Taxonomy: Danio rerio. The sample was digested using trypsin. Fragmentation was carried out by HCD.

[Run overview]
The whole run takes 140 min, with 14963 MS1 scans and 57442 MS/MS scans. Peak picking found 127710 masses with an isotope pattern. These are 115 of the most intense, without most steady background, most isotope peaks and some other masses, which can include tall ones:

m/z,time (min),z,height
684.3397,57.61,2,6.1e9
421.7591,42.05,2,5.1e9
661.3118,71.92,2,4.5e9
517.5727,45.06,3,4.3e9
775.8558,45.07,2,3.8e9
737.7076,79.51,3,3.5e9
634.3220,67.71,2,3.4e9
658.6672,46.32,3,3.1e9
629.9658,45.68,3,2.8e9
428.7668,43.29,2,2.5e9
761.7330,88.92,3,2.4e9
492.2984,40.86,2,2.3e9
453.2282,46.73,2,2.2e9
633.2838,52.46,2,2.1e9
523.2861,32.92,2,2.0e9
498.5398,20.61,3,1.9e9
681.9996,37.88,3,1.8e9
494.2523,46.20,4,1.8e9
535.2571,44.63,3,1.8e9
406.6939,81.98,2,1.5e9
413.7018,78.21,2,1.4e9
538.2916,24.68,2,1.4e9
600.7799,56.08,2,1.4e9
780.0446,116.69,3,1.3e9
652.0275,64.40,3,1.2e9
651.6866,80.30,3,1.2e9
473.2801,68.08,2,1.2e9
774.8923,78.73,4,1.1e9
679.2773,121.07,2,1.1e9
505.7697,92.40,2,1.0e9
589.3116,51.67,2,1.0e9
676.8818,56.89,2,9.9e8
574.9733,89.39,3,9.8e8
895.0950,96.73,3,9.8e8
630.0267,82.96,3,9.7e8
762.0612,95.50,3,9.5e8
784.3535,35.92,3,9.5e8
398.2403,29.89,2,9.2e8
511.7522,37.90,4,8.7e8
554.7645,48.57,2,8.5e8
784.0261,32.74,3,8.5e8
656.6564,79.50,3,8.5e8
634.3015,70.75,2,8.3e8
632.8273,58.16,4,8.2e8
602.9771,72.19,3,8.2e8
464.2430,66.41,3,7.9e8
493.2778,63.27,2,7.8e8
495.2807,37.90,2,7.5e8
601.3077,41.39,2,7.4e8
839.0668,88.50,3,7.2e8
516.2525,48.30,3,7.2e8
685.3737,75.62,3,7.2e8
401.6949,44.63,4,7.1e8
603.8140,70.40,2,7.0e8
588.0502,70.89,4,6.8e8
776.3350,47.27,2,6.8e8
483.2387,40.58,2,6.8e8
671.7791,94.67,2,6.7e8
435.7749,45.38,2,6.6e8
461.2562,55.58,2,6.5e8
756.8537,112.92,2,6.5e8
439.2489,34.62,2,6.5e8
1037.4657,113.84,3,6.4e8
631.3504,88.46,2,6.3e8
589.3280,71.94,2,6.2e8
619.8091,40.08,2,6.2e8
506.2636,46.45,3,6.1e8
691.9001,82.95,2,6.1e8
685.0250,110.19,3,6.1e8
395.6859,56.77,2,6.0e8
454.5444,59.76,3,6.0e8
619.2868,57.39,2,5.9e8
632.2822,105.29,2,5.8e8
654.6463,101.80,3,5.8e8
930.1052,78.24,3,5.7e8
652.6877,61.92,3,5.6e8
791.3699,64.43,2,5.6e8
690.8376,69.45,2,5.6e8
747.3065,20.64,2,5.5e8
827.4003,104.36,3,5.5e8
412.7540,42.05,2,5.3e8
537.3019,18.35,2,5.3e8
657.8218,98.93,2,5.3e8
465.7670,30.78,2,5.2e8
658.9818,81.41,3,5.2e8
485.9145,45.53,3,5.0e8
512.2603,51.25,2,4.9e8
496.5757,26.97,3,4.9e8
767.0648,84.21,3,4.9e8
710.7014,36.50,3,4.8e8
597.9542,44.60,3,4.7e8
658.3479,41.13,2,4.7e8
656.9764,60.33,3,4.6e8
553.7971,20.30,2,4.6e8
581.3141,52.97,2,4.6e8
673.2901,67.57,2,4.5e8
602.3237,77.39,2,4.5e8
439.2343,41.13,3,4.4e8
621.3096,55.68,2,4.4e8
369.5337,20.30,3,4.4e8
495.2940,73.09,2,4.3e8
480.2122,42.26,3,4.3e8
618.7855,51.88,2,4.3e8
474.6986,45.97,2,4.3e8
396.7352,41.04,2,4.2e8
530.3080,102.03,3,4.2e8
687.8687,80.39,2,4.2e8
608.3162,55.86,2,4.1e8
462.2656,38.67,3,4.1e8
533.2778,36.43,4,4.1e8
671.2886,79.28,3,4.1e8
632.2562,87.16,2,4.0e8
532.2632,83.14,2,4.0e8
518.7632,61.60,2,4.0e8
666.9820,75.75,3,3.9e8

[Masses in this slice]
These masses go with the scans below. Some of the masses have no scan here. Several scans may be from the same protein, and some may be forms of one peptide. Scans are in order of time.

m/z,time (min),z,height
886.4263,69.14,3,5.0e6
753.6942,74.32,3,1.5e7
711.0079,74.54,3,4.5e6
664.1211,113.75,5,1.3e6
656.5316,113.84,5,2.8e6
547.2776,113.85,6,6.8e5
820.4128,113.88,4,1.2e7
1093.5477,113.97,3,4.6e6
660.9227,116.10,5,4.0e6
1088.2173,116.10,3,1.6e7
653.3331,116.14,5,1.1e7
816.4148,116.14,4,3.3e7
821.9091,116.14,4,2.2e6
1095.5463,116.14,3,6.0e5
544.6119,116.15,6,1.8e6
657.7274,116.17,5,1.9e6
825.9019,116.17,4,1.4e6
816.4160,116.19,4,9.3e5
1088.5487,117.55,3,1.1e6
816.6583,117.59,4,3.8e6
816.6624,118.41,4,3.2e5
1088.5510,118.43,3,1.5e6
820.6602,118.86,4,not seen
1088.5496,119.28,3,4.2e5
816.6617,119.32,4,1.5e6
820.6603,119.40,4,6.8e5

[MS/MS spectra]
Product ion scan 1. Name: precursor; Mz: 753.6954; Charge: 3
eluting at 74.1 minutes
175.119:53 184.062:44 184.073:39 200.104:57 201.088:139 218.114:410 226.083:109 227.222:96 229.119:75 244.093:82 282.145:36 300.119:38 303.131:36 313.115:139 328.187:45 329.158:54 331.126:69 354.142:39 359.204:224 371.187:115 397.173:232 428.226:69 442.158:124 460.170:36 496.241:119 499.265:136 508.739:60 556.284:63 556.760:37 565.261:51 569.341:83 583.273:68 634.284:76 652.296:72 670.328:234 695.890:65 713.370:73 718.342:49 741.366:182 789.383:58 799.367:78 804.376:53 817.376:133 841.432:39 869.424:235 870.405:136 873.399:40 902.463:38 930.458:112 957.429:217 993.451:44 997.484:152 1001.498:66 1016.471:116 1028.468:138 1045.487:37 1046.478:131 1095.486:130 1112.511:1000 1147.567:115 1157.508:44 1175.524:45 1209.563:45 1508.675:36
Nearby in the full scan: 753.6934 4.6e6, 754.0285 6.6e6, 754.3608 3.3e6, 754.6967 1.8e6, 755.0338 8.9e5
Fragment assignments:
mz,ion
200.104,y2-H2O+
201.088,y2-NH3+
218.114,y2+
244.093,internal QD
282.145,internal PPS
300.119,internal PSD
329.158,b3+
371.187,b8++
397.173,internal DPPS
428.226,b4+
496.241,internal PPSDV
499.265,b5+
556.284,b6+
556.760,b11++
583.273,internal PPSDVS
670.328,b7+
713.370,a8+
741.366,b8+
804.376,b16++
841.432,a9+
869.424,b9+
997.484,b10+
1095.486,b11-NH3+
1112.511,b11+
1147.567,y11+
1209.563,b12+
1508.675,b15+
ID: RGDVAGNAQQDPPSDVSSFIAQ [secure]
From: Elongation factor 1-alpha (eef1a1l3, Q7ZWA1)

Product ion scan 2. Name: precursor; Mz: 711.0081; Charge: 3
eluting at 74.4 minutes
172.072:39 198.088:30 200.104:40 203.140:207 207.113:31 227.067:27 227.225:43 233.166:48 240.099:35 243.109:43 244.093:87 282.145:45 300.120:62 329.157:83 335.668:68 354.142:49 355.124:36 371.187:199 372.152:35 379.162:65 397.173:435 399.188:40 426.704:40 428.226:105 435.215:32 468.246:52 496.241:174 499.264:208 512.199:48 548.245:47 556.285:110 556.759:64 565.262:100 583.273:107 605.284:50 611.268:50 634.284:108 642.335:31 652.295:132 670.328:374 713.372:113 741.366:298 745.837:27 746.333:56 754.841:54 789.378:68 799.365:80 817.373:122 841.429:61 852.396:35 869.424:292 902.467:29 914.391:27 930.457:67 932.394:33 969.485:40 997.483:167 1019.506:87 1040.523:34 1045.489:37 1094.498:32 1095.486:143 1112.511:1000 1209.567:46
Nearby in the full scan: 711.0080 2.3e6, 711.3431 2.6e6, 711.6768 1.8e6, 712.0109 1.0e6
Relative to scan 1, this peptide measures about 128.06 Da lighter. Recurring here: scan 1's b7+, b8+, b8++, b9+, b10+, b11+, b11++ and b12+. Moved by the same mass: that scan's y11+ to 1019.506 (y10+ here).
Fragment assignments:
mz,ion
172.072,internal GN
200.104,internal AQ
203.140,y2+
243.109,internal AGN
244.093,internal QD
282.145,internal PPS
300.120,internal PSD
329.157,b3+
335.668,b7++
371.187,b8++
372.152,internal QQD
397.173,internal DPPS
399.188,internal PSDV
426.704,b9-NH3++
428.226,b4+
435.215,b9++
496.241,internal PPSDV
499.264,b5+
548.245,b11-NH3++
556.285,b6+
556.759,b11++
583.273,internal PPSDVS
605.284,b12++
642.335,a7+
670.328,b7+
713.372,a8+
741.366,b8+
745.837,b15-H2O++
746.333,b15-NH3++
754.841,b15++
841.429,a9+
852.396,b9-NH3+
869.424,b9+
969.485,a10+
997.483,b10+
1019.506,y10+
1094.498,b11-H2O+
1095.486,b11-NH3+
1112.511,b11+
1209.567,b12+
ID: RGDVAGNAQQDPPSDVSSFIA [secure]
From: Elongation factor 1-alpha (eef1a1l3, Q7ZWA1)

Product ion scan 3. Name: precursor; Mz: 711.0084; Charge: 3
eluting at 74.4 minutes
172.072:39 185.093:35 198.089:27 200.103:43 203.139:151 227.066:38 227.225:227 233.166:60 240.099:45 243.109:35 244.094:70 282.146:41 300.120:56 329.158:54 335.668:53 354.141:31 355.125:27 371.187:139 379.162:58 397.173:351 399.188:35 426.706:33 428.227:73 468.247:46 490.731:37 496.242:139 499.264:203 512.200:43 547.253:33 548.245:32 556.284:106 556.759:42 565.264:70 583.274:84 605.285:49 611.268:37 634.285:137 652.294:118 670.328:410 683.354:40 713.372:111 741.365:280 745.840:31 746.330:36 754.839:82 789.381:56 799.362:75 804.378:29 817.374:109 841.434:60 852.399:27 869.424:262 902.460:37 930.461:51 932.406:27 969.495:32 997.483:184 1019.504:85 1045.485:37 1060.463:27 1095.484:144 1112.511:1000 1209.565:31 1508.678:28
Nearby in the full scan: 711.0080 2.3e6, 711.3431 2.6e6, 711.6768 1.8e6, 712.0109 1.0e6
The same precursor as scan 2 and at about the same time. Recurring here: that scan's b10+, b11+, b11++, b12+, b12++, b15++, y2+ and y10+.
Fragment assignments:
mz,ion
172.072,internal GN
185.093,internal PS
200.103,internal AQ
203.139,y2+
243.109,internal AGN
244.094,internal QD
282.146,internal PPS
300.120,internal PSD
329.158,b3+
335.668,b7++
371.187,b8++
397.173,internal DPPS
399.188,internal PSDV
426.706,b9-NH3++
428.227,b4+
490.731,b10-NH3++
496.242,internal PPSDV
499.264,b5+
548.245,b11-NH3++
556.284,b6+
556.759,b11++
583.274,internal PPSDVS
605.285,b12++
670.328,b7+
713.372,a8+
741.365,b8+
745.840,b15-H2O++
746.330,b15-NH3++
754.839,b15++
804.378,b16++
841.434,a9+
852.399,b9-NH3+
869.424,b9+
969.495,a10+
997.483,b10+
1019.504,y10+
1095.484,b11-NH3+
1112.511,b11+
1209.565,b12+
1508.678,b15+
ID: RGDVAGNAQQDPPSDVSSFIA [secure]
From: Elongation factor 1-alpha (eef1a1l3, Q7ZWA1)

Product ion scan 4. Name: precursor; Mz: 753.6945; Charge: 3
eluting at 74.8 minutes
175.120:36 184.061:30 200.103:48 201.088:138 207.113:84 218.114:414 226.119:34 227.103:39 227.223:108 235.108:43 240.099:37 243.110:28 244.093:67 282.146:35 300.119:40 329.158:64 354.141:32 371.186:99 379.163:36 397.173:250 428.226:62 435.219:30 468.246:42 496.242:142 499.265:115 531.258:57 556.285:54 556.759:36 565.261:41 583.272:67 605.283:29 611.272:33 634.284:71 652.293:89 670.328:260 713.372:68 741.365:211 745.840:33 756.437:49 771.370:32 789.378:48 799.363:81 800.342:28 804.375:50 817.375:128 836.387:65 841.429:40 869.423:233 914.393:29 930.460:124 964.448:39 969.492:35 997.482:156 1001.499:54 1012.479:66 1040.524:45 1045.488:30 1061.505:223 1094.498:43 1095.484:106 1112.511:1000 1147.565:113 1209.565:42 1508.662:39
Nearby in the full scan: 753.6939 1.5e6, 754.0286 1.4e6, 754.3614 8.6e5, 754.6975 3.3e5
The same precursor as scan 1. The peaks in common include that scan's b10+, b11+, b11++, b12+, b15+, b16++, y2+ and y11+.
Fragment assignments:
mz,ion
200.103,y2-H2O+
201.088,y2-NH3+
207.113,internal SF-CO
218.114,y2+
235.108,internal SF
243.110,internal AGN
244.093,internal QD
282.146,internal PPS
300.119,internal PSD
329.158,b3+
371.186,b8++
397.173,internal DPPS
428.226,b4+
435.219,b9++
496.242,internal PPSDV
499.265,b5+
556.285,b6+
556.759,b11++
583.272,internal PPSDVS
605.283,b12++
670.328,b7+
713.372,a8+
741.365,b8+
745.840,b15-H2O++
804.375,b16++
841.429,a9+
869.423,b9+
969.492,a10+
997.482,b10+
1012.479,b20-H2O++
1094.498,b11-H2O+
1095.484,b11-NH3+
1112.511,b11+
1147.565,y11+
1209.565,b12+
1508.662,b15+
ID: RGDVAGNAQQDPPSDVSSFIAQ [secure]
From: Elongation factor 1-alpha (eef1a1l3, Q7ZWA1)

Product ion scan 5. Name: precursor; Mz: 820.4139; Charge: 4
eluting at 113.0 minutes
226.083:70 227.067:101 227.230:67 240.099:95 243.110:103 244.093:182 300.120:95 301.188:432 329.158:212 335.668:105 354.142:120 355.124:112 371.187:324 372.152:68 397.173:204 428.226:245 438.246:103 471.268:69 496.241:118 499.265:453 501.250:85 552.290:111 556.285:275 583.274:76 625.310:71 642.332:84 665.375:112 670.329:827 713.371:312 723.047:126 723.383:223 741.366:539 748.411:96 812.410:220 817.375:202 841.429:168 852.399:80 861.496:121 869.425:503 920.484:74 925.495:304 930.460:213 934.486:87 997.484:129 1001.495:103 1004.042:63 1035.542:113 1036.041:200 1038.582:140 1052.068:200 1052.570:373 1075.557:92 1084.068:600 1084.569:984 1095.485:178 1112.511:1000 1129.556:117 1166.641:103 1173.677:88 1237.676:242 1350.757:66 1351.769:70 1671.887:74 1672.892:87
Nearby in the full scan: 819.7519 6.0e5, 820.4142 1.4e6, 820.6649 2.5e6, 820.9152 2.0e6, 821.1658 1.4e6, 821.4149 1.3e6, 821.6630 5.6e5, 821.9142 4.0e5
Against scan 1, the neutral mass is about 1019.56 Da heavier. Shared peaks include that scan's b5+, b6+, b7+, b8+, b8++, b9+, b10+ and b11+. Shifted by that mass: scan 1's y2+ to 1237.676 (y11+ here).
Fragment assignments:
mz,ion
243.110,internal AGN
244.093,internal QD
300.120,internal PSD
301.188,y3+
329.158,b3+
335.668,b7++
371.187,b8++
372.152,internal QQD
397.173,internal DPPS
428.226,b4+
438.246,y4+
471.268,a5+
496.241,internal PPSDV
499.265,b5+
552.290,y5+
556.285,b6+
583.274,internal PPSDVS
642.332,a7+
665.375,y6+
670.329,b7+
713.371,a8+
723.047,y20+++
723.383,y20+++ 13C
741.366,b8+
748.411,y7-CH4SO+
812.410,y7+
841.429,a9+
852.399,b9-NH3+
861.496,y8-CH4SO+
869.425,b9+
925.495,y8+
934.486,y17-H2O++
997.484,b10+
1035.542,y19++
1036.041,y19++ 13C
1038.582,y9+
1052.068,y20-CH4SO++
1052.570,y20-CH4SO++ 13C
1075.557,y20-NH3++
1084.068,y20++
1084.569,y20++ 13C
1095.485,b11-NH3+
1112.511,b11+
1166.641,y10+
1173.677,y11-CH4SO+
1237.676,y11+
1350.757,y12+
1351.769,y12+ 13C
1671.887,y15+
1672.892,y15+ 13C
ID: RGDVAGNAQQDPPSDVSSFIAQIIM(+15.99)LNHPGK [secure]
From: Elongation factor 1-alpha (eef1a1l3, Q7ZWA1)

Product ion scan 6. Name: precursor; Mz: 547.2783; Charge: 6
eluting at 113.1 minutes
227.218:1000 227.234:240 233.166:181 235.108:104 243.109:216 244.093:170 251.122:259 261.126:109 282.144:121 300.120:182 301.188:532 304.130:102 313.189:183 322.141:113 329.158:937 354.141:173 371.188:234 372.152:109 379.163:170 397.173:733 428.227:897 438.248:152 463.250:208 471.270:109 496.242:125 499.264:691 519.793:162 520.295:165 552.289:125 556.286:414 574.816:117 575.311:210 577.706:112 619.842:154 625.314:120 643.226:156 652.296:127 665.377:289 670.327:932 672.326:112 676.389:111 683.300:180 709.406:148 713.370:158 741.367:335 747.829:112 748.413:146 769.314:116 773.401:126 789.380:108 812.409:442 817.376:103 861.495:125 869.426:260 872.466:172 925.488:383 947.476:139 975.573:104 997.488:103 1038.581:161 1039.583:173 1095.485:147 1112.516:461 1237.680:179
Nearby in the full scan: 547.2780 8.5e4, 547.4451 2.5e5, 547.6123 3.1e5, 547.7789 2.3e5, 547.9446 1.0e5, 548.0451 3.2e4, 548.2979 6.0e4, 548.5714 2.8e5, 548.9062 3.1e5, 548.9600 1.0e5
The same neutral mass as scan 5, in a different charge state and at about the same time. The peaks in common include that scan's y3+, y4+, y5+, y6+, y7+, y8+, y9+ and y11+.
Fragment assignments:
mz,ion
235.108,internal SF
243.109,internal AGN
244.093,internal QD
261.126,internal IM(+15.99)
282.144,internal PPS
300.120,internal PSD
301.188,y3+
304.130,internal SSF-H2O
313.189,internal IAQ
322.141,internal SSF
329.158,b3+
371.188,b8++
372.152,internal QQD
397.173,internal DPPS
428.227,b4+
438.248,y4+
463.250,y8++
471.270,a5+
496.242,internal PPSDV
499.264,b5+
519.793,y9++
520.295,y9++ 13C
552.289,y5+
556.286,b6+
575.311,y10-NH3++
665.377,y6+
670.327,b7+
713.370,a8+
741.367,b8+
748.413,y7-CH4SO+
812.409,y7+
861.495,y8-CH4SO+
869.426,b9+
925.488,y8+
997.488,b10+
1038.581,y9+
1039.583,y9+ 13C
1095.485,b11-NH3+
1112.516,b11+
1237.680,y11+
ID: RGDVAGNAQQDPPSDVSSFIAQIIM(+15.99)LNHPGK [secure]
From: Elongation factor 1-alpha (eef1a1l3, Q7ZWA1)

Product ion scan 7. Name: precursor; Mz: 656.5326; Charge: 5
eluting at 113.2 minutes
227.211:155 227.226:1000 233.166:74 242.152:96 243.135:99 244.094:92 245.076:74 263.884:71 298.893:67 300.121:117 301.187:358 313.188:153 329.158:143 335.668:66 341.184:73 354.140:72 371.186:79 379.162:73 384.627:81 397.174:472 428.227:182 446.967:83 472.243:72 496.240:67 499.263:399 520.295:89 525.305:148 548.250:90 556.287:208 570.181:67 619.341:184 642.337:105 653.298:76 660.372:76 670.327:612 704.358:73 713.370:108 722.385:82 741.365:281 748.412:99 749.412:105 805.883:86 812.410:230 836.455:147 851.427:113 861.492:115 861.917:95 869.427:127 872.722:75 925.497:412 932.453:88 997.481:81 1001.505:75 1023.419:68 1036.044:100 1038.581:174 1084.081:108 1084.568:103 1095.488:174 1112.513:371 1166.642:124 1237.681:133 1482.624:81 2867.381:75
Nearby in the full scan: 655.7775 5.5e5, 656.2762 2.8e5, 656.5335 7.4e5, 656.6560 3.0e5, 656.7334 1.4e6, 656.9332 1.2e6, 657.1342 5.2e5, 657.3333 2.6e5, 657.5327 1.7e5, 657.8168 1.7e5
Same neutral mass as scan 5, at another charge and at about the same time. Shared peaks include scan 5's b10+, b11+, y3+, y7+, y8+, y9+, y10+ and y11+.
Fragment assignments:
mz,ion
242.152,internal QI
244.094,internal QD
300.121,internal PSD
301.187,y3+
313.188,internal IAQ
329.158,b3+
335.668,b7++
371.186,b8++
397.174,internal DPPS
428.227,b4+
496.240,internal PPSDV
499.263,b5+
548.250,b11-NH3++
556.287,b6+
619.341,y11++
642.337,a7+
653.298,b7-NH3+
670.327,b7+
713.370,a8+
741.365,b8+
748.412,y7-CH4SO+
749.412,y13++
812.410,y7+
836.455,y15++
861.492,y8-CH4SO+
869.427,b9+
925.497,y8+
997.481,b10+
1038.581,y9+
1095.488,b11-NH3+
1112.513,b11+
1166.642,y10+
1237.681,y11+
ID: RGDVAGNAQQDPPSDVSSFIAQIIM(+15.99)LNHPGK [secure]
From: Elongation factor 1-alpha (eef1a1l3, Q7ZWA1)

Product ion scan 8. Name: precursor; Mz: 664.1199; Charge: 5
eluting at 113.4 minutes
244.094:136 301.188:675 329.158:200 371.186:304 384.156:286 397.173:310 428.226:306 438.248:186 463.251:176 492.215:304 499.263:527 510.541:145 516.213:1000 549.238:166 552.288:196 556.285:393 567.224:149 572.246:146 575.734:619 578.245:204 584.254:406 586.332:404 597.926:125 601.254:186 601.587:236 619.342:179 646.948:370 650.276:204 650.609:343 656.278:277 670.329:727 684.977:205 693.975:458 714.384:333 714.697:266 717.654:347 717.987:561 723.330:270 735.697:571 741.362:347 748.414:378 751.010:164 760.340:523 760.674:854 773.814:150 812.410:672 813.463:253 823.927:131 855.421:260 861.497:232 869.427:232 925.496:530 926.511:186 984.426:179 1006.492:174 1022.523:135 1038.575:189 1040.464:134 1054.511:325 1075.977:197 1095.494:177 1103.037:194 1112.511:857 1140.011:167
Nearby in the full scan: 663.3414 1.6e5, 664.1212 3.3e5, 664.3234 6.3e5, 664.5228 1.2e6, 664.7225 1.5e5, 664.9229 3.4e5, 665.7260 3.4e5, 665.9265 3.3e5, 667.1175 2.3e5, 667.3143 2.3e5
Relative to scan 7, the neutral mass is about 37.94 Da heavier. Recurring here: scan 7's b8++, b9+, b11+, y3+, y7+, y8+, y9+ and y11++.
Fragment assignments:
mz,ion
244.094,internal QD
301.188,y3+
329.158,b3+
371.186,b8++
397.173,internal DPPS
428.226,b4+
438.248,y4+
463.251,y8++
499.263,b5+
552.288,y5+
556.285,b6+
619.342,y11++
670.329,b7+
735.697,y20+++
741.362,b8+
748.414,y7-CH4SO+
773.814,b15++
812.410,y7+
861.497,y8-CH4SO+
869.427,b9+
925.496,y8+
1038.575,y9+
1040.464,b20++
1054.511,y19++
1075.977,b21++
1095.494,b11-NH3+
1103.037,y20++
1112.511,b11+
1140.011,b22++
ID: RGDVAGNAQQDPPSDVSSFIAQIIM(+15.99)LNHPGK, carrying a calcium ion in place of two protons (+37.947 Da) at an undetermined site [probable]
From: Elongation factor 1-alpha (eef1a1l3, Q7ZWA1)

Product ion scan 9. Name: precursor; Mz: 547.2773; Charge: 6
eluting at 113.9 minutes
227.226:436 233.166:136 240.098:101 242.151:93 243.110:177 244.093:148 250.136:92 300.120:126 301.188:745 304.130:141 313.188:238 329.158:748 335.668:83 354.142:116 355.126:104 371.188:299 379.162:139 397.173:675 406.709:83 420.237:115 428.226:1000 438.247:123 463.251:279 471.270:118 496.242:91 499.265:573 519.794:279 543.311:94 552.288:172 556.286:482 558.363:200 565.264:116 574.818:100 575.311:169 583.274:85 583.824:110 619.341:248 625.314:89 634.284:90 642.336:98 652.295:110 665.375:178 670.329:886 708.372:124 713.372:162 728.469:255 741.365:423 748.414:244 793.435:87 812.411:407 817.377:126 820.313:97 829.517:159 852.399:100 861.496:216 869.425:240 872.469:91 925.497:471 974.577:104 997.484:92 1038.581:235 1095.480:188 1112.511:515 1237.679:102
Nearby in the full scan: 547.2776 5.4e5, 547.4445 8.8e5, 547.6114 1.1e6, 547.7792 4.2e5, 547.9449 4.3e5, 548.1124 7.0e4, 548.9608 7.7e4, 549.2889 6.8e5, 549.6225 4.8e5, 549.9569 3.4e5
The same precursor as scan 6. Recurring here: that scan's y5+, y6+, y7+, y8+, y8++, y9+, y9++ and y11+.
Fragment assignments:
mz,ion
242.151,internal QI
243.110,internal AGN
244.093,internal QD
250.136,b5++
300.120,internal PSD
301.188,y3+
313.188,internal IAQ
329.158,b3+
335.668,b7++
371.188,b8++
397.173,internal DPPS
406.709,y7++
420.237,y4-H2O+
428.226,b4+
438.247,y4+
463.251,y8++
471.270,a5+
496.242,internal PPSDV
499.265,b5+
519.794,y9++
552.288,y5+
556.286,b6+
575.311,y10-NH3++
583.274,internal PPSDVS
583.824,y10++
619.341,y11++
642.336,a7+
665.375,y6+
670.329,b7+
713.372,a8+
741.365,b8+
748.414,y7-CH4SO+
812.411,y7+
852.399,b9-NH3+
861.496,y8-CH4SO+
869.425,b9+
925.497,y8+
974.577,y9-CH4SO+
997.484,b10+
1038.581,y9+
1095.480,b11-NH3+
1112.511,b11+
1237.679,y11+
ID: RGDVAGNAQQDPPSDVSSFIAQIIM(+15.99)LNHPGK [secure]
From: Elongation factor 1-alpha (eef1a1l3, Q7ZWA1)

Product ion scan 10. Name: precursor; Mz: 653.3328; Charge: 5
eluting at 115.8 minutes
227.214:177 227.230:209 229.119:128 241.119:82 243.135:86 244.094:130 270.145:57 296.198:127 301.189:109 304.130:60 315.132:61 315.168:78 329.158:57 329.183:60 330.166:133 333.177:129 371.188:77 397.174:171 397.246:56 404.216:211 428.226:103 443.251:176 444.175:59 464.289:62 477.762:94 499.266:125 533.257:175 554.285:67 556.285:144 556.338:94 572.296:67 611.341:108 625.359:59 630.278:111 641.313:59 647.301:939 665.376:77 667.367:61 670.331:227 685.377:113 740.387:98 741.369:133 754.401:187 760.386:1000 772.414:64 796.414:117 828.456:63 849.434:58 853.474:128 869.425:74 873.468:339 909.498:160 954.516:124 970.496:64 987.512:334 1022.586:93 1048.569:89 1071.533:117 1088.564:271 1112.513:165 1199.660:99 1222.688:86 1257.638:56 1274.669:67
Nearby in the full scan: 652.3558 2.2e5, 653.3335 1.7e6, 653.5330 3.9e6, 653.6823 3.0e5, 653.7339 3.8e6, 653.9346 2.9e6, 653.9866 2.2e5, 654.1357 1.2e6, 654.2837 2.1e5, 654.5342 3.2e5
Against scan 9, the neutral mass is about 15.99 Da lighter. Shared peaks include scan 9's b6+, b7+, b8+, b8++, b9+, b11+, y3+ and y6+. Shifted by that mass, divided by the ion's charge: that scan's y7+ to 796.414, y8+ to 909.498, y9+ to 1022.586, y11++ to 611.341.
Fragment assignments:
mz,ion
301.189,y3+
329.158,b3+
371.188,b8++
397.174,internal DPPS
428.226,b4+
499.266,b5+
556.285,b6+
611.341,y11++
665.376,y6+
670.331,b7+
741.369,b8+
796.414,y7+
828.456,y15++
869.425,b9+
909.498,y8+
970.496,y18-NH3++
1022.586,y9+
1112.513,b11+
ID: RGDVAGNAQQDPPSDVSSFIAQIIMLNHPGK [secure]
From: Elongation factor 1-alpha (eef1a1l3, Q7ZWA1)
Probably co-isolated: ITVELESVTNLLNEAEGK/3 at m/z 653.68, with y3+ 333.177, y4+ 404.216, b4+ 443.251, y5+ 533.257, b5+ 556.338, y6+ 647.301, b6+ 685.377, y7+ 760.386, b7+ 772.414, y8+ 873.468, y9+ 987.512, y10+ 1088.564, b11+ 1199.660, y12+ 1274.669

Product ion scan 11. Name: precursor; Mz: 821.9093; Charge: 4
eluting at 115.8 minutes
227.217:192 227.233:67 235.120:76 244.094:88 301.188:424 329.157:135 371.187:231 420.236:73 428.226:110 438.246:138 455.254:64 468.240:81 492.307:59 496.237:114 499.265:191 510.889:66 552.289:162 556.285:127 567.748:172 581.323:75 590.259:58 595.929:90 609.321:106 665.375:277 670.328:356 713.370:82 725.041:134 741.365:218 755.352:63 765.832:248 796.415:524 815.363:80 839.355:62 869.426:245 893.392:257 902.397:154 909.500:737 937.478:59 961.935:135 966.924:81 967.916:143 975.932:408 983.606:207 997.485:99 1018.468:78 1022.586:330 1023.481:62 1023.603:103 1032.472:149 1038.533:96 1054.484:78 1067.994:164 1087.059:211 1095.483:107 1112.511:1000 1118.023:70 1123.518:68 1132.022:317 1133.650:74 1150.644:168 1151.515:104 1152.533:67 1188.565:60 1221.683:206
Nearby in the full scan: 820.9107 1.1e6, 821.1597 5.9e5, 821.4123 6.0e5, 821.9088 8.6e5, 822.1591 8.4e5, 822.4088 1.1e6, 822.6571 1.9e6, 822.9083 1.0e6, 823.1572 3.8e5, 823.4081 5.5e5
Compared with scan 10, the neutral mass is about 21.98 Da heavier. The peaks in common include that scan's b8++, b9+, b11+, y3+, y6+, y7+, y8+ and y9+.
Fragment assignments:
mz,ion
235.120,internal HP
244.094,internal QD
301.188,y3+
329.157,b3+
371.187,b8++
420.236,y4-H2O+
428.226,b4+
438.246,y4+
455.254,y8++
496.237,internal MLNH
499.265,b5+
552.289,y5+
556.285,b6+
665.375,y6+
670.328,b7+
713.370,a8+
725.041,y20+++
741.365,b8+
765.832,b15++
796.415,y7+
815.363,b16++
869.426,b9+
893.392,b18-H2O++
902.397,b18++
909.500,y8+
937.478,y17-H2O++
966.924,b19-H2O++
975.932,b19++
997.485,b10+
1022.586,y9+
1032.472,b20++
1038.533,y19++
1067.994,b21++
1087.059,y20++
1095.483,b11-NH3+
1112.511,b11+
1123.518,b22-NH3++
1132.022,b22++
1150.644,y10+
1188.565,b23++
1221.683,y11+
ID: RGDVAGNAQQDPPSDVSSFIAQIIMLNHPGK with a sodium ion in place of a proton (+21.982 Da) (unlocalised) [probable]
From: Elongation factor 1-alpha (eef1a1l3, Q7ZWA1)

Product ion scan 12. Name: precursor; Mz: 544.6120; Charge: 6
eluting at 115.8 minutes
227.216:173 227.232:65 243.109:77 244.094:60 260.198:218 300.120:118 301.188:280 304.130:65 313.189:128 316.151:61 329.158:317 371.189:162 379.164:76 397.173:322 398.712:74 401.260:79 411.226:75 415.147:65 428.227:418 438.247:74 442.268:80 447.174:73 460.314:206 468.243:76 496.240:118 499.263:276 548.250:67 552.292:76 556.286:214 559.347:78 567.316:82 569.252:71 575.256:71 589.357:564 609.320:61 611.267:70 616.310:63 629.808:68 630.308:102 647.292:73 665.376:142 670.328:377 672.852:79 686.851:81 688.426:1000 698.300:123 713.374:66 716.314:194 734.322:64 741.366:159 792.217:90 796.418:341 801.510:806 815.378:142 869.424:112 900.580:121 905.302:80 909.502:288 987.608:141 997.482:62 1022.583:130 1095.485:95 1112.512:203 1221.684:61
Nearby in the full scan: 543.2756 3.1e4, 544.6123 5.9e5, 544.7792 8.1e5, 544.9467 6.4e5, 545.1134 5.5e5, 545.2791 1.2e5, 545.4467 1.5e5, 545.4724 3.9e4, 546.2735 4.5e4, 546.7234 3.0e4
Same neutral mass as scan 10, at another charge and at about the same time. Recurring here: scan 10's b8++, b9+, b11+, y3+, y6+, y7+, y8+ and y9+.
Fragment assignments:
mz,ion
243.109,internal AGN
300.120,internal PSD
301.188,y3+
313.189,internal IAQ
329.158,b3+
371.189,b8++
397.173,internal DPPS
398.712,y7++
428.227,b4+
438.247,y4+
496.240,internal PPSDV
499.263,b5+
548.250,b11-NH3++
552.292,y5+
556.286,b6+
567.316,y10-NH3++
665.376,y6+
670.328,b7+
713.374,a8+
741.366,b8+
796.418,y7+
869.424,b9+
909.502,y8+
997.482,b10+
1022.583,y9+
1095.485,b11-NH3+
1112.512,b11+
1221.684,y11+
ID: RGDVAGNAQQDPPSDVSSFIAQIIMLNHPGK [secure]
From: Elongation factor 1-alpha (eef1a1l3, Q7ZWA1)

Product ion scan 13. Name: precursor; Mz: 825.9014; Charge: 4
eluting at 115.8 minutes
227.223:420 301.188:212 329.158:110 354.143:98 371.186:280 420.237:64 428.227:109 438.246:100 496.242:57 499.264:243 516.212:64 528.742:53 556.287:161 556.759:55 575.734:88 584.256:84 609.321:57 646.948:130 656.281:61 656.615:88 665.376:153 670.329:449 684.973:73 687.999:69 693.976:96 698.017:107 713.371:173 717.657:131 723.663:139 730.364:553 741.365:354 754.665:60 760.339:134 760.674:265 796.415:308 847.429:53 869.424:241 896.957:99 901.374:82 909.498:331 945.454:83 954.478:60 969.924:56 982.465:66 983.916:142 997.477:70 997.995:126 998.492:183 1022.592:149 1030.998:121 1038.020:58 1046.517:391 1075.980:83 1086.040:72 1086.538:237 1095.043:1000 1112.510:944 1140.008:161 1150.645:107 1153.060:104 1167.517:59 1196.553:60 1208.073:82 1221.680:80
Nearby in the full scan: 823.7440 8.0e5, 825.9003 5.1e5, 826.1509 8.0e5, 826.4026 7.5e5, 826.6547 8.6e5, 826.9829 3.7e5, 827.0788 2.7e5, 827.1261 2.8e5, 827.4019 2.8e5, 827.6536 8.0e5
Fragment assignments: no assignments
ID: no peptide assigned

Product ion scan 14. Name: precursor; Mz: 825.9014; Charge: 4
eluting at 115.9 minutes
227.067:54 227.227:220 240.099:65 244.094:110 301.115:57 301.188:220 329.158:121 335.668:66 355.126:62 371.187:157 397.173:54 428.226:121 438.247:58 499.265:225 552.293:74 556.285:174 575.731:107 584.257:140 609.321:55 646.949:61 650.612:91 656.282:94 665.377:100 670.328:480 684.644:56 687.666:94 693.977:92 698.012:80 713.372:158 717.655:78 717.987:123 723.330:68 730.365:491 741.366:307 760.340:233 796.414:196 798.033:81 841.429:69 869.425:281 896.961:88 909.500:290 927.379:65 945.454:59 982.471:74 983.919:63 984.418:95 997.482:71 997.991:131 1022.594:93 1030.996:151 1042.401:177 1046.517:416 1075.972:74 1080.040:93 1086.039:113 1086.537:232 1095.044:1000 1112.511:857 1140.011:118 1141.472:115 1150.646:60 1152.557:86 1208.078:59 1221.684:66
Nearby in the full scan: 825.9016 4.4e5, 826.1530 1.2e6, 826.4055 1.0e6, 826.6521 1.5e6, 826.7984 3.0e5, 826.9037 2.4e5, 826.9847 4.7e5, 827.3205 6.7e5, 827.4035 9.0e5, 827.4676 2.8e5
Against scan 8, the neutral mass is about 15.99 Da lighter. The peaks in common include that scan's b8++, b9+, b11+, b21++, b22++, y3+, y4+ and y5+. Shifted by that mass, divided by the ion's charge: scan 8's y7+ to 796.414, y8+ to 909.500, y9+ to 1022.594, y19++ to 1046.517, y20++ to 1095.044.
Fragment assignments:
mz,ion
244.094,internal QD
301.188,y3+
329.158,b3+
335.668,b7++
371.187,b8++
397.173,internal DPPS
428.226,b4+
438.247,y4+
499.265,b5+
552.293,y5+
556.285,b6+
665.377,y6+
670.328,b7+
698.012,y19+++
713.372,a8+
730.365,y20+++
741.366,b8+
796.414,y7+
841.429,a9+
869.425,b9+
909.500,y8+
983.919,b19++
984.418,b19++ 13C
997.482,b10+
997.991,y18++
1022.594,y9+
1046.517,y19++
1075.972,b21++
1086.039,y20-H2O++
1086.537,y20-NH3++
1095.044,y20++
1112.511,b11+
1140.011,b22++
1150.646,y10+
1152.557,y21++
1208.078,y22-NH3++
1221.684,y11+
ID: RGDVAGNAQQDPPSDVSSFIAQIIMLNHPGK with a calcium ion in place of two protons (+37.947 Da); the site is not settled [probable]
From: Elongation factor 1-alpha (eef1a1l3, Q7ZWA1)

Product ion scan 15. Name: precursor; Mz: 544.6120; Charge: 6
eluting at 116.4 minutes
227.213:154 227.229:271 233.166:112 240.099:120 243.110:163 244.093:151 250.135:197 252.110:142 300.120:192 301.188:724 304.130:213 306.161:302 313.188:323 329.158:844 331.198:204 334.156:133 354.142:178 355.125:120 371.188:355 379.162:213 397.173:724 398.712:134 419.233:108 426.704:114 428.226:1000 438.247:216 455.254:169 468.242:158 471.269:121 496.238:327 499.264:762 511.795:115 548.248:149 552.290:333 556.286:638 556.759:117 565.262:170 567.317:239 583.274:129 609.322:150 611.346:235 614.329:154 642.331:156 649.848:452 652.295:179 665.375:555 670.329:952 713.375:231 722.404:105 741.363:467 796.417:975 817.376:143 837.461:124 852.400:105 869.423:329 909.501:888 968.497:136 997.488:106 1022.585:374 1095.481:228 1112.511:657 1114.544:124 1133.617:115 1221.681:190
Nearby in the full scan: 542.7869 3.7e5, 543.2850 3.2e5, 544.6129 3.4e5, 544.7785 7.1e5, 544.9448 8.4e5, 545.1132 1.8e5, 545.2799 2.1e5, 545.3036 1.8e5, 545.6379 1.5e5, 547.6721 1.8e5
Same precursor as scan 12. Shared peaks include that scan's y4+, y5+, y6+, y7+, y7++, y8+, y9+ and y11+.
Fragment assignments:
mz,ion
243.110,internal AGN
244.093,internal QD
250.135,b5++
252.110,internal NH
300.120,internal PSD
301.188,y3+
313.188,internal IAQ
329.158,b3+
371.188,b8++
397.173,internal DPPS
398.712,y7++
419.233,internal SFIA
426.704,b9-NH3++
428.226,b4+
438.247,y4+
455.254,y8++
471.269,a5+
496.238,internal MLNH
499.264,b5+
511.795,y9++
548.248,b11-NH3++
552.290,y5+
556.286,b6+
556.759,b11++
567.317,y10-NH3++
583.274,internal PPSDVS
611.346,y11++
642.331,a7+
665.375,y6+
670.329,b7+
713.375,a8+
741.363,b8+
796.417,y7+
852.400,b9-NH3+
869.423,b9+
909.501,y8+
997.488,b10+
1022.585,y9+
1095.481,b11-NH3+
1112.511,b11+
1133.617,y10-NH3+
1221.681,y11+
ID: RGDVAGNAQQDPPSDVSSFIAQIIMLNHPGK [secure]
From: Elongation factor 1-alpha (eef1a1l3, Q7ZWA1)

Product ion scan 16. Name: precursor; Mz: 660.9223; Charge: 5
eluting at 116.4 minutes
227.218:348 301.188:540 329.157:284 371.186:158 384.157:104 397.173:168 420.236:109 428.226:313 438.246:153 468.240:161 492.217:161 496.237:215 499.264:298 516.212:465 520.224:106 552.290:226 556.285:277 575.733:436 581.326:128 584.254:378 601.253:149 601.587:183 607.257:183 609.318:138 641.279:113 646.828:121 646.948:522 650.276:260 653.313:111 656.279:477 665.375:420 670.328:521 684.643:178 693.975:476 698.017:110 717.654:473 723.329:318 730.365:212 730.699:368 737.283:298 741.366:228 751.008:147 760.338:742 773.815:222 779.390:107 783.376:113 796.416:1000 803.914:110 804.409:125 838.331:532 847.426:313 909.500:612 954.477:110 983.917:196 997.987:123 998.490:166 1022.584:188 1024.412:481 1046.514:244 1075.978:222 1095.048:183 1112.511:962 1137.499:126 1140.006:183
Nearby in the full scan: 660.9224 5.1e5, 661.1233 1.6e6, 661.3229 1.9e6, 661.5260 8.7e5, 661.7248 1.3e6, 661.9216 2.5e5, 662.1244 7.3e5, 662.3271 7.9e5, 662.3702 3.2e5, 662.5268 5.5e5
Same neutral mass as scan 14, at another charge. The peaks in common include scan 14's y7+, y8+, y9+, y18++, y19++, y19+++, y20++ and y20+++.
Fragment assignments:
mz,ion
301.188,y3+
329.157,b3+
371.186,b8++
397.173,internal DPPS
420.236,y4-H2O+
428.226,b4+
438.246,y4+
496.237,internal MLNH
499.264,b5+
552.290,y5+
556.285,b6+
665.375,y6+
670.328,b7+
698.017,y19+++
730.365,y20+++
730.699,y20+++ 13C
741.366,b8+
773.815,b15++
779.390,y7-NH3+
796.416,y7+
909.500,y8+
954.477,y17++
983.917,b19++
997.987,y18++
998.490,y18++ 13C
1022.584,y9+
1046.514,y19++
1075.978,b21++
1095.048,y20++
1112.511,b11+
1140.006,b22++
ID: RGDVAGNAQQDPPSDVSSFIAQIIMLNHPGK with a calcium ion in place of two protons (+37.947 Da); the site is not settled [probable]
From: Elongation factor 1-alpha (eef1a1l3, Q7ZWA1)

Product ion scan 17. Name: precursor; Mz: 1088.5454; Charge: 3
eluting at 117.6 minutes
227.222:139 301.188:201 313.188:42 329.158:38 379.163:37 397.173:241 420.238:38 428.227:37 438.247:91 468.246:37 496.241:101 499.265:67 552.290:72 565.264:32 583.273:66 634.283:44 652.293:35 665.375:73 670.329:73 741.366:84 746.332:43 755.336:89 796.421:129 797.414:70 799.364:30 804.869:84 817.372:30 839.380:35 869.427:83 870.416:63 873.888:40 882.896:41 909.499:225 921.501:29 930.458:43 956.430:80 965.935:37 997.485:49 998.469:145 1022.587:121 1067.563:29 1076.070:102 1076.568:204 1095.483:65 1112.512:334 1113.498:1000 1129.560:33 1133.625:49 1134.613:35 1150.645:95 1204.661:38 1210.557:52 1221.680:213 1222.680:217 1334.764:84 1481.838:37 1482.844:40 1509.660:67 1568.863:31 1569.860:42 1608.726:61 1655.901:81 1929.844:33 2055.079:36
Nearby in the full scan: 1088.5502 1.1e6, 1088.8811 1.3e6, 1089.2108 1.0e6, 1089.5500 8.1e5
Relative to scan 12, this peptide measures about 0.99 Da heavier. Shared peaks include that scan's y3+, y4+, y5+, y6+, y7+, y8+, y9+ and y11+. Moved by the same mass: scan 12's b10+ to 998.469, b11+ to 1113.498.
Fragment assignments:
mz,ion
301.188,y3+
313.188,internal IAQ
329.158,b3+
397.173,internal DPPS
420.238,y4-H2O+
428.227,b4+
438.247,y4+
496.241,internal PPSDV
499.265,b5+
552.290,y5+
583.273,internal PPSDVS
665.375,y6+
670.329,b7+
741.366,b8+
746.332,b15-H2O++
755.336,b15++
796.421,y7+
804.869,b16++
839.380,b17-H2O++
869.427,b9+
882.896,b18-H2O++
909.499,y8+
956.430,b19-H2O++
998.469,b10+
1022.587,y9+
1067.563,y20-NH3++
1076.070,y20++
1076.568,y20++ 13C
1095.483,b11-H2O+
1112.512,b22-H2O++
1113.498,b11+
1133.625,y10-NH3+
1150.645,y10+
1204.661,y11-NH3+
1210.557,b12+
1221.680,y11+
1222.680,y11+ 13C
1334.764,y12+
1481.838,y13+
1482.844,y13+ 13C
1509.660,b15+
1568.863,y14+
1569.860,y14+ 13C
1608.726,b16+
1655.901,y15+
ID: RGDVAGNAQQ(+0.98)DPPSDVSSFIAQIIMLNHPGK [favoured]; else RGDVAGNAQ(+0.98)QDPPSDVSSFIAQIIMLNHPGK [outside chance]
Too few site-determining ions to place the modification firmly.
From: Elongation factor 1-alpha (eef1a1l3, Q7ZWA1)

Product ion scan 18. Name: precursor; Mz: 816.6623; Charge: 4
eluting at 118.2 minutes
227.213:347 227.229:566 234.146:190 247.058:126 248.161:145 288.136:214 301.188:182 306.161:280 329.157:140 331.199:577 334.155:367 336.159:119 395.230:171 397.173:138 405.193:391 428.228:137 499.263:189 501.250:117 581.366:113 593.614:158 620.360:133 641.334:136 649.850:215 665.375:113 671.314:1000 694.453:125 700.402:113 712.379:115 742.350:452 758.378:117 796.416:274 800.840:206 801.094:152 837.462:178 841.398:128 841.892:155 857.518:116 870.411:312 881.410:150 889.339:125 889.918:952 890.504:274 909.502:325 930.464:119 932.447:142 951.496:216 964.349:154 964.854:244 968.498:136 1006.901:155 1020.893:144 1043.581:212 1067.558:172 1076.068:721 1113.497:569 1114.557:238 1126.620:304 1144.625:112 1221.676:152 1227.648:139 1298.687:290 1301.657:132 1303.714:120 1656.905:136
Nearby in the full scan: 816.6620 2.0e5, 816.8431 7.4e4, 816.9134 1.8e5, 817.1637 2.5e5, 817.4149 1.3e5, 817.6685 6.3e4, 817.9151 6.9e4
Relative to scan 12, the neutral mass is about 0.99 Da heavier. The peaks in common include that scan's b3+, b4+, b5+, y3+, y6+, y7+, y8+ and y11+. Shifted by that mass: that scan's b7+ to 671.314, b8+ to 742.350, b9+ to 870.411, b11+ to 1113.497.
Fragment assignments:
mz,ion
301.188,y3+
329.157,b3+
336.159,b7++
397.173,internal DPPS
428.228,b4+
499.263,b5+
665.375,y6+
671.314,b7+
742.350,b8+
796.416,y7+
870.411,b9+
909.502,y8+
1067.558,y20-NH3++
1076.068,y20++
1113.497,b11+
1221.676,y11+
ID: RGDVAGN(+0.98)AQQDPPSDVSSFIAQIIMLNHPGK [probable]
From: Elongation factor 1-alpha (eef1a1l3, Q7ZWA1)

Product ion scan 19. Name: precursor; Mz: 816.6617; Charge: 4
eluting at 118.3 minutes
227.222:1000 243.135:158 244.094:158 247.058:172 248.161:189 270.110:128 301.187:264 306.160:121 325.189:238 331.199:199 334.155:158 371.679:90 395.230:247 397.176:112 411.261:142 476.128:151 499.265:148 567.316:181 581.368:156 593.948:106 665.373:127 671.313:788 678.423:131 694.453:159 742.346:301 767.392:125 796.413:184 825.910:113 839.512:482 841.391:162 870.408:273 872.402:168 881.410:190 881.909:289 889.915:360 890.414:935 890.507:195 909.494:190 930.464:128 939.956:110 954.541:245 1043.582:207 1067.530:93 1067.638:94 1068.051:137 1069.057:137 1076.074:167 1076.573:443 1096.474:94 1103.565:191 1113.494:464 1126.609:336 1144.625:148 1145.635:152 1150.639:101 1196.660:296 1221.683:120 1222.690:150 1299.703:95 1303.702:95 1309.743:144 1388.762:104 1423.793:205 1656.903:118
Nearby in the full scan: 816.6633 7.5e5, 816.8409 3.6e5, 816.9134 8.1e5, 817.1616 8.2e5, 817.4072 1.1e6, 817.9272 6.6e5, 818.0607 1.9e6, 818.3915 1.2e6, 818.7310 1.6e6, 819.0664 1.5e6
The same precursor as scan 18 and at about the same time. The peaks in common include that scan's b9+, b11+, y3+, y6+, y7+, y8+, y11+ and y20++.
Fragment assignments:
mz,ion
244.094,internal AGN(+0.98)
301.187,y3+
371.679,b8++
397.176,internal DPPS
499.265,b5+
567.316,y10-NH3++
665.373,y6+
671.313,b7+
742.346,b8+
796.413,y7+
870.408,b9+
909.494,y8+
1076.074,y20++
1096.474,b11-NH3+
1113.494,b11+
1150.639,y10+
1221.683,y11+
1222.690,y11+ 13C
ID: RGDVAGN(+0.98)AQQDPPSDVSSFIAQIIMLNHPGK [probable]
From: Elongation factor 1-alpha (eef1a1l3, Q7ZWA1)

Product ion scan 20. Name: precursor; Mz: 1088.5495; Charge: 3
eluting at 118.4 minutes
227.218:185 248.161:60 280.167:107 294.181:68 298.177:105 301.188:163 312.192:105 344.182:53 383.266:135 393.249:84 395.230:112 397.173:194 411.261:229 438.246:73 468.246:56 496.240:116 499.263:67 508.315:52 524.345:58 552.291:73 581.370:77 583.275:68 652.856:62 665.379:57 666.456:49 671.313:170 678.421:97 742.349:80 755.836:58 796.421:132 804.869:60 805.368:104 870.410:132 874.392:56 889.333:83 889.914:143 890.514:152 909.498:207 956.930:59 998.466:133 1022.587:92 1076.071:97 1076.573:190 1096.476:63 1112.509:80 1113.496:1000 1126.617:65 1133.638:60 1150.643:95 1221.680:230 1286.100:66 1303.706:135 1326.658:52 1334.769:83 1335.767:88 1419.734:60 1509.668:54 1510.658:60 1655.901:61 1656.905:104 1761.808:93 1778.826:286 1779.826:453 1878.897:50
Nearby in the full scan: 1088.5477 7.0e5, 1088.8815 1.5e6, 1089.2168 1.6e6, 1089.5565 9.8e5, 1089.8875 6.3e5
Same neutral mass as scan 18, at another charge and at about the same time. Shared peaks include scan 18's b9+, b11+, y3+, y6+, y7+, y8+, y11+ and y20++.
Fragment assignments:
mz,ion
301.188,y3+
397.173,internal DPPS
438.246,y4+
496.240,internal PPSDV
499.263,b5+
552.291,y5+
583.275,internal PPSDVS
665.379,y6+
671.313,b7+
742.349,b8+
796.421,y7+
804.869,b16++
805.368,b16++ 13C
870.410,b9+
909.498,y8+
956.930,b19-NH3++
998.466,b10+
1022.587,y9+
1076.071,y20++
1076.573,y20++ 13C
1096.476,b11-NH3+
1113.496,b11+
1150.643,y10+
1221.680,y11+
1334.769,y12+
1335.767,y12+ 13C
1509.668,b15+
1510.658,b15+ 13C
1655.901,y15+
1656.905,y15+ 13C
ID: RGDVAGN(+0.98)AQQDPPSDVSSFIAQIIMLNHPGK [secure]
From: Elongation factor 1-alpha (eef1a1l3, Q7ZWA1)

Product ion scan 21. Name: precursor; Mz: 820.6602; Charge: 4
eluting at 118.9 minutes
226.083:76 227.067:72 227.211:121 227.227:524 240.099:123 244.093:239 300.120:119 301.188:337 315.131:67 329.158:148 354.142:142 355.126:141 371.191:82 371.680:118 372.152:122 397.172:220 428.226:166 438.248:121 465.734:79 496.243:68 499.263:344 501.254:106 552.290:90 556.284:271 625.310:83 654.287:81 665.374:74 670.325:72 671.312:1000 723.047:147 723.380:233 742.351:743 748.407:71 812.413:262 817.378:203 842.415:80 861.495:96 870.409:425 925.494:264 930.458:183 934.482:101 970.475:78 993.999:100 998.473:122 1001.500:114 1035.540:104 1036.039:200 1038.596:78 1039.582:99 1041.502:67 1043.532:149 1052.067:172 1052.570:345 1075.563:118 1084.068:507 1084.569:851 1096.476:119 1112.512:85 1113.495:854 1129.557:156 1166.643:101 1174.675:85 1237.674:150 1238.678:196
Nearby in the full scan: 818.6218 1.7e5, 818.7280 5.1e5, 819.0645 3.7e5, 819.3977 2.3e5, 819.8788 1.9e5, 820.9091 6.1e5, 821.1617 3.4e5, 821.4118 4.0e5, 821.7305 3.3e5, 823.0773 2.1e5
Compared with scan 7, the neutral mass is about 0.99 Da heavier. Shared peaks include that scan's b4+, b5+, b6+, y3+, y7+, y8+, y10+ and y11+. Moved by the same mass, divided by the ion's charge: scan 7's b7+ to 671.312, b8+ to 742.351, b8++ to 371.680, b9+ to 870.409, b10+ to 998.473.
Fragment assignments:
mz,ion
244.093,internal QD
300.120,internal PSD
301.188,y3+
315.131,internal N(+0.98)AQ
329.158,b3+
371.680,b8++
372.152,internal QQD
397.172,internal DPPS
428.226,b4+
438.248,y4+
496.243,internal PPSDV
499.263,b5+
552.290,y5+
556.284,b6+
654.287,b7-NH3+
665.374,y6+
671.312,b7+
723.047,y20+++
723.380,y20+++ 13C
742.351,b8+
748.407,y7-CH4SO+
812.413,y7+
842.415,a9+
861.495,y8-CH4SO+
870.409,b9+
925.494,y8+
970.475,a10+
998.473,b10+
1035.540,y19++
1036.039,y19++ 13C
1052.067,y20-CH4SO++
1052.570,y20-CH4SO++ 13C
1075.563,y20-NH3++
1084.068,y20++
1084.569,y20++ 13C
1096.476,b11-NH3+
1112.512,b22-H2O++
1113.495,b11+
1166.643,y10+
1237.674,y11+
1238.678,y11+ 13C
ID: RGDVAGN(+0.98)AQQDPPSDVSSFIAQIIM(+15.99)LNHPGK [secure]
From: Elongation factor 1-alpha (eef1a1l3, Q7ZWA1)

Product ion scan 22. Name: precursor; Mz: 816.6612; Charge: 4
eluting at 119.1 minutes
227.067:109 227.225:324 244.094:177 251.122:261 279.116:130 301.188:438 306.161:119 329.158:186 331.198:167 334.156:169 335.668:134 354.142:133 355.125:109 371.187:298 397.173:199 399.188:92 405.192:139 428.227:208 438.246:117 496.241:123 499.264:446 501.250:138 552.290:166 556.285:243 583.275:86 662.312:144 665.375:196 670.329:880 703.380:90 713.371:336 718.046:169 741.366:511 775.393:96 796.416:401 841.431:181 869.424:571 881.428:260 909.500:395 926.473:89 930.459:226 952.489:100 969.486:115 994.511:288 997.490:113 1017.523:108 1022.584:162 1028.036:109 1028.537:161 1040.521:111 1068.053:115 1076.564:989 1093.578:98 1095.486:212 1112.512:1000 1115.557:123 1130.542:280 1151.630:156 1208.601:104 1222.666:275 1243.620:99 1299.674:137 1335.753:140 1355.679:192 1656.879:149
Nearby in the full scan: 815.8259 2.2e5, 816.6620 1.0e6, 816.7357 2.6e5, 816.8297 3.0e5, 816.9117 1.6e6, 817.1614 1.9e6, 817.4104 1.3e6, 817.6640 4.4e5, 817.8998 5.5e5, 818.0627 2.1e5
Same precursor as scan 19. A modification may sit on another residue here, which would move the fragments between the two sites. The peaks in common include that scan's b5+, y3+, y6+, y7+ and y8+.
Fragment assignments:
mz,ion
244.094,internal QD
301.188,y3+
329.158,b3+
335.668,b7++
371.187,b8++
397.173,internal DPPS
399.188,internal PSDV
428.227,b4+
438.246,y4+
496.241,internal PPSDV
499.264,b5+
552.290,y5+
556.285,b6+
583.275,internal PPSDVS
665.375,y6+
670.329,b7+
713.371,a8+
718.046,y20+++
741.366,b8+
796.416,y7+
841.431,a9+
869.424,b9+
909.500,y8+
969.486,a10+
997.490,b10+
1022.584,y9+
1028.036,y19++
1028.537,y19++ 13C
1068.053,y20-NH3++
1076.564,y20++
1095.486,b11-NH3+
1112.512,b11+
1151.630,y10+
1222.666,y11+
1335.753,y12+
1656.879,y15+
ID: RGDVAGNAQQDPPSDVSSFIAQ(+0.98)IIMLNHPGK [secure]
From: Elongation factor 1-alpha (eef1a1l3, Q7ZWA1)

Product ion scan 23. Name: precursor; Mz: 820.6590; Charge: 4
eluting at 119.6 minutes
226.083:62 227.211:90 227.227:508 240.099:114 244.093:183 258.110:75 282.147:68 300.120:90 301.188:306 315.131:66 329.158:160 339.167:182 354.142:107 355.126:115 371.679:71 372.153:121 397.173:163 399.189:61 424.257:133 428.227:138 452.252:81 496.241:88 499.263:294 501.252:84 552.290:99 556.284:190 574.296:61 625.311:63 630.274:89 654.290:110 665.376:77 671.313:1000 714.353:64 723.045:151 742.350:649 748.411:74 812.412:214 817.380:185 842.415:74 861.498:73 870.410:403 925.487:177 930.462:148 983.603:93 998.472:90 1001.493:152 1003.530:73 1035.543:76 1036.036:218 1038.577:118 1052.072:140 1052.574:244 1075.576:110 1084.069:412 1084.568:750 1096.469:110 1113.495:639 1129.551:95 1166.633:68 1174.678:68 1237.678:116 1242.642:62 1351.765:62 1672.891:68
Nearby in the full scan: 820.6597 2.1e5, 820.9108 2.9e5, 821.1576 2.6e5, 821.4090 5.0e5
The same precursor as scan 21. Shared peaks include scan 21's y6+, y7+, y8+, y10+, y11+, y19++, y20++ and y20+++.
Fragment assignments:
mz,ion
244.093,internal QD
282.147,internal PPS
300.120,internal PSD
301.188,y3+
315.131,internal N(+0.98)AQ
329.158,b3+
371.679,b8++
372.153,internal QQD
397.173,internal DPPS
399.189,internal PSDV
428.227,b4+
496.241,internal PPSDV
499.263,b5+
552.290,y5+
556.284,b6+
665.376,y6+
671.313,b7+
714.353,a8+
723.045,y20+++
742.350,b8+
748.411,y7-CH4SO+
812.412,y7+
842.415,a9+
861.498,y8-CH4SO+
870.410,b9+
925.487,y8+
998.472,b10+
1035.543,y19++
1038.577,y9+
1052.072,y20-CH4SO++
1052.574,y20-CH4SO++ 13C
1084.069,y20++
1084.568,y20++ 13C
1096.469,b11-NH3+
1113.495,b11+
1166.633,y10+
1237.678,y11+
ID: RGDVAGN(+0.98)AQQDPPSDVSSFIAQIIM(+15.99)LNHPGK [secure]
From: Elongation factor 1-alpha (eef1a1l3, Q7ZWA1)

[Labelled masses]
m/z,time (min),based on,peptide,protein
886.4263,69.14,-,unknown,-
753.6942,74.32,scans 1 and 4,RGDVAGNAQQDPPSDVSSFIAQ,eef1a1l3
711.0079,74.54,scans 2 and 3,RGDVAGNAQQDPPSDVSSFIA,eef1a1l3
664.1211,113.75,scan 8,"RGDVAGNAQQDPPSDVSSFIAQIIM(+15.99)LNHPGK, carrying a calcium ion in place of two protons (+37.947 Da) at an undetermined site",eef1a1l3
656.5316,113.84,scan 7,RGDVAGNAQQDPPSDVSSFIAQIIM(+15.99)LNHPGK,eef1a1l3
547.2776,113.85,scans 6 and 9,RGDVAGNAQQDPPSDVSSFIAQIIM(+15.99)LNHPGK,eef1a1l3
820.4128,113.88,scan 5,RGDVAGNAQQDPPSDVSSFIAQIIM(+15.99)LNHPGK,eef1a1l3
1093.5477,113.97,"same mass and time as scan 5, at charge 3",RGDVAGNAQQDPPSDVSSFIAQIIM(+15.99)LNHPGK,eef1a1l3
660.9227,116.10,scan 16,RGDVAGNAQQDPPSDVSSFIAQIIMLNHPGK with a calcium ion in place of two protons (+37.947 Da); the site is not settled,eef1a1l3
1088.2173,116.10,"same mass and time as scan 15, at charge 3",RGDVAGNAQQDPPSDVSSFIAQIIMLNHPGK,eef1a1l3
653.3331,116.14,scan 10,RGDVAGNAQQDPPSDVSSFIAQIIMLNHPGK,eef1a1l3
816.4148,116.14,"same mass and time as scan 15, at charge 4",RGDVAGNAQQDPPSDVSSFIAQIIMLNHPGK,eef1a1l3
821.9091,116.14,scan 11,"RGDVAGNAQQDPPSDVSSFIAQIIMLNHPGK plus a sodium ion in place of a proton (+21.982 Da), site not determined",eef1a1l3
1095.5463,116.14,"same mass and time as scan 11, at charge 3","RGDVAGNAQQDPPSDVSSFIAQIIMLNHPGK, carrying a sodium ion in place of a proton (+21.982 Da) at an undetermined site",eef1a1l3
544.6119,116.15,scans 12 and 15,RGDVAGNAQQDPPSDVSSFIAQIIMLNHPGK,eef1a1l3
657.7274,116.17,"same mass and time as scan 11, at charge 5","RGDVAGNAQQDPPSDVSSFIAQIIMLNHPGK and a sodium ion in place of a proton (+21.982 Da), position not fixed by the fragments",eef1a1l3
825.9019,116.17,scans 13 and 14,"RGDVAGNAQQDPPSDVSSFIAQIIMLNHPGK plus a calcium ion in place of two protons (+37.947 Da), site not determined",eef1a1l3
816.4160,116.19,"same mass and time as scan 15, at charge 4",RGDVAGNAQQDPPSDVSSFIAQIIMLNHPGK,eef1a1l3
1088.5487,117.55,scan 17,RGDVAGNAQQ(+0.98)DPPSDVSSFIAQIIMLNHPGK (site uncertain),eef1a1l3
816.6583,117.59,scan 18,RGDVAGN(+0.98)AQQDPPSDVSSFIAQIIMLNHPGK,eef1a1l3
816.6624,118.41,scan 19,RGDVAGN(+0.98)AQQDPPSDVSSFIAQIIMLNHPGK,eef1a1l3
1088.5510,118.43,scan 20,RGDVAGN(+0.98)AQQDPPSDVSSFIAQIIMLNHPGK,eef1a1l3
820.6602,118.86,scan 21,RGDVAGN(+0.98)AQQDPPSDVSSFIAQIIM(+15.99)LNHPGK,eef1a1l3
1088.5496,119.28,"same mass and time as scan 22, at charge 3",RGDVAGNAQQDPPSDVSSFIAQ(+0.98)IIMLNHPGK,eef1a1l3
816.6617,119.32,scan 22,RGDVAGNAQQDPPSDVSSFIAQ(+0.98)IIMLNHPGK,eef1a1l3
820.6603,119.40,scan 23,RGDVAGN(+0.98)AQQDPPSDVSSFIAQIIM(+15.99)LNHPGK,eef1a1l3

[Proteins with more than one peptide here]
- Scans 1, 2, 3, 4, 5, 6, 7, 8, 9, 10, 11, 12, 14, 15, 16, 17, 18, 19, 20, 21, 22 and 23: 3 peptides of Elongation factor 1-alpha (eef1a1l3, Q7ZWA1). These scans cover residues 347-377 of its 483 residues.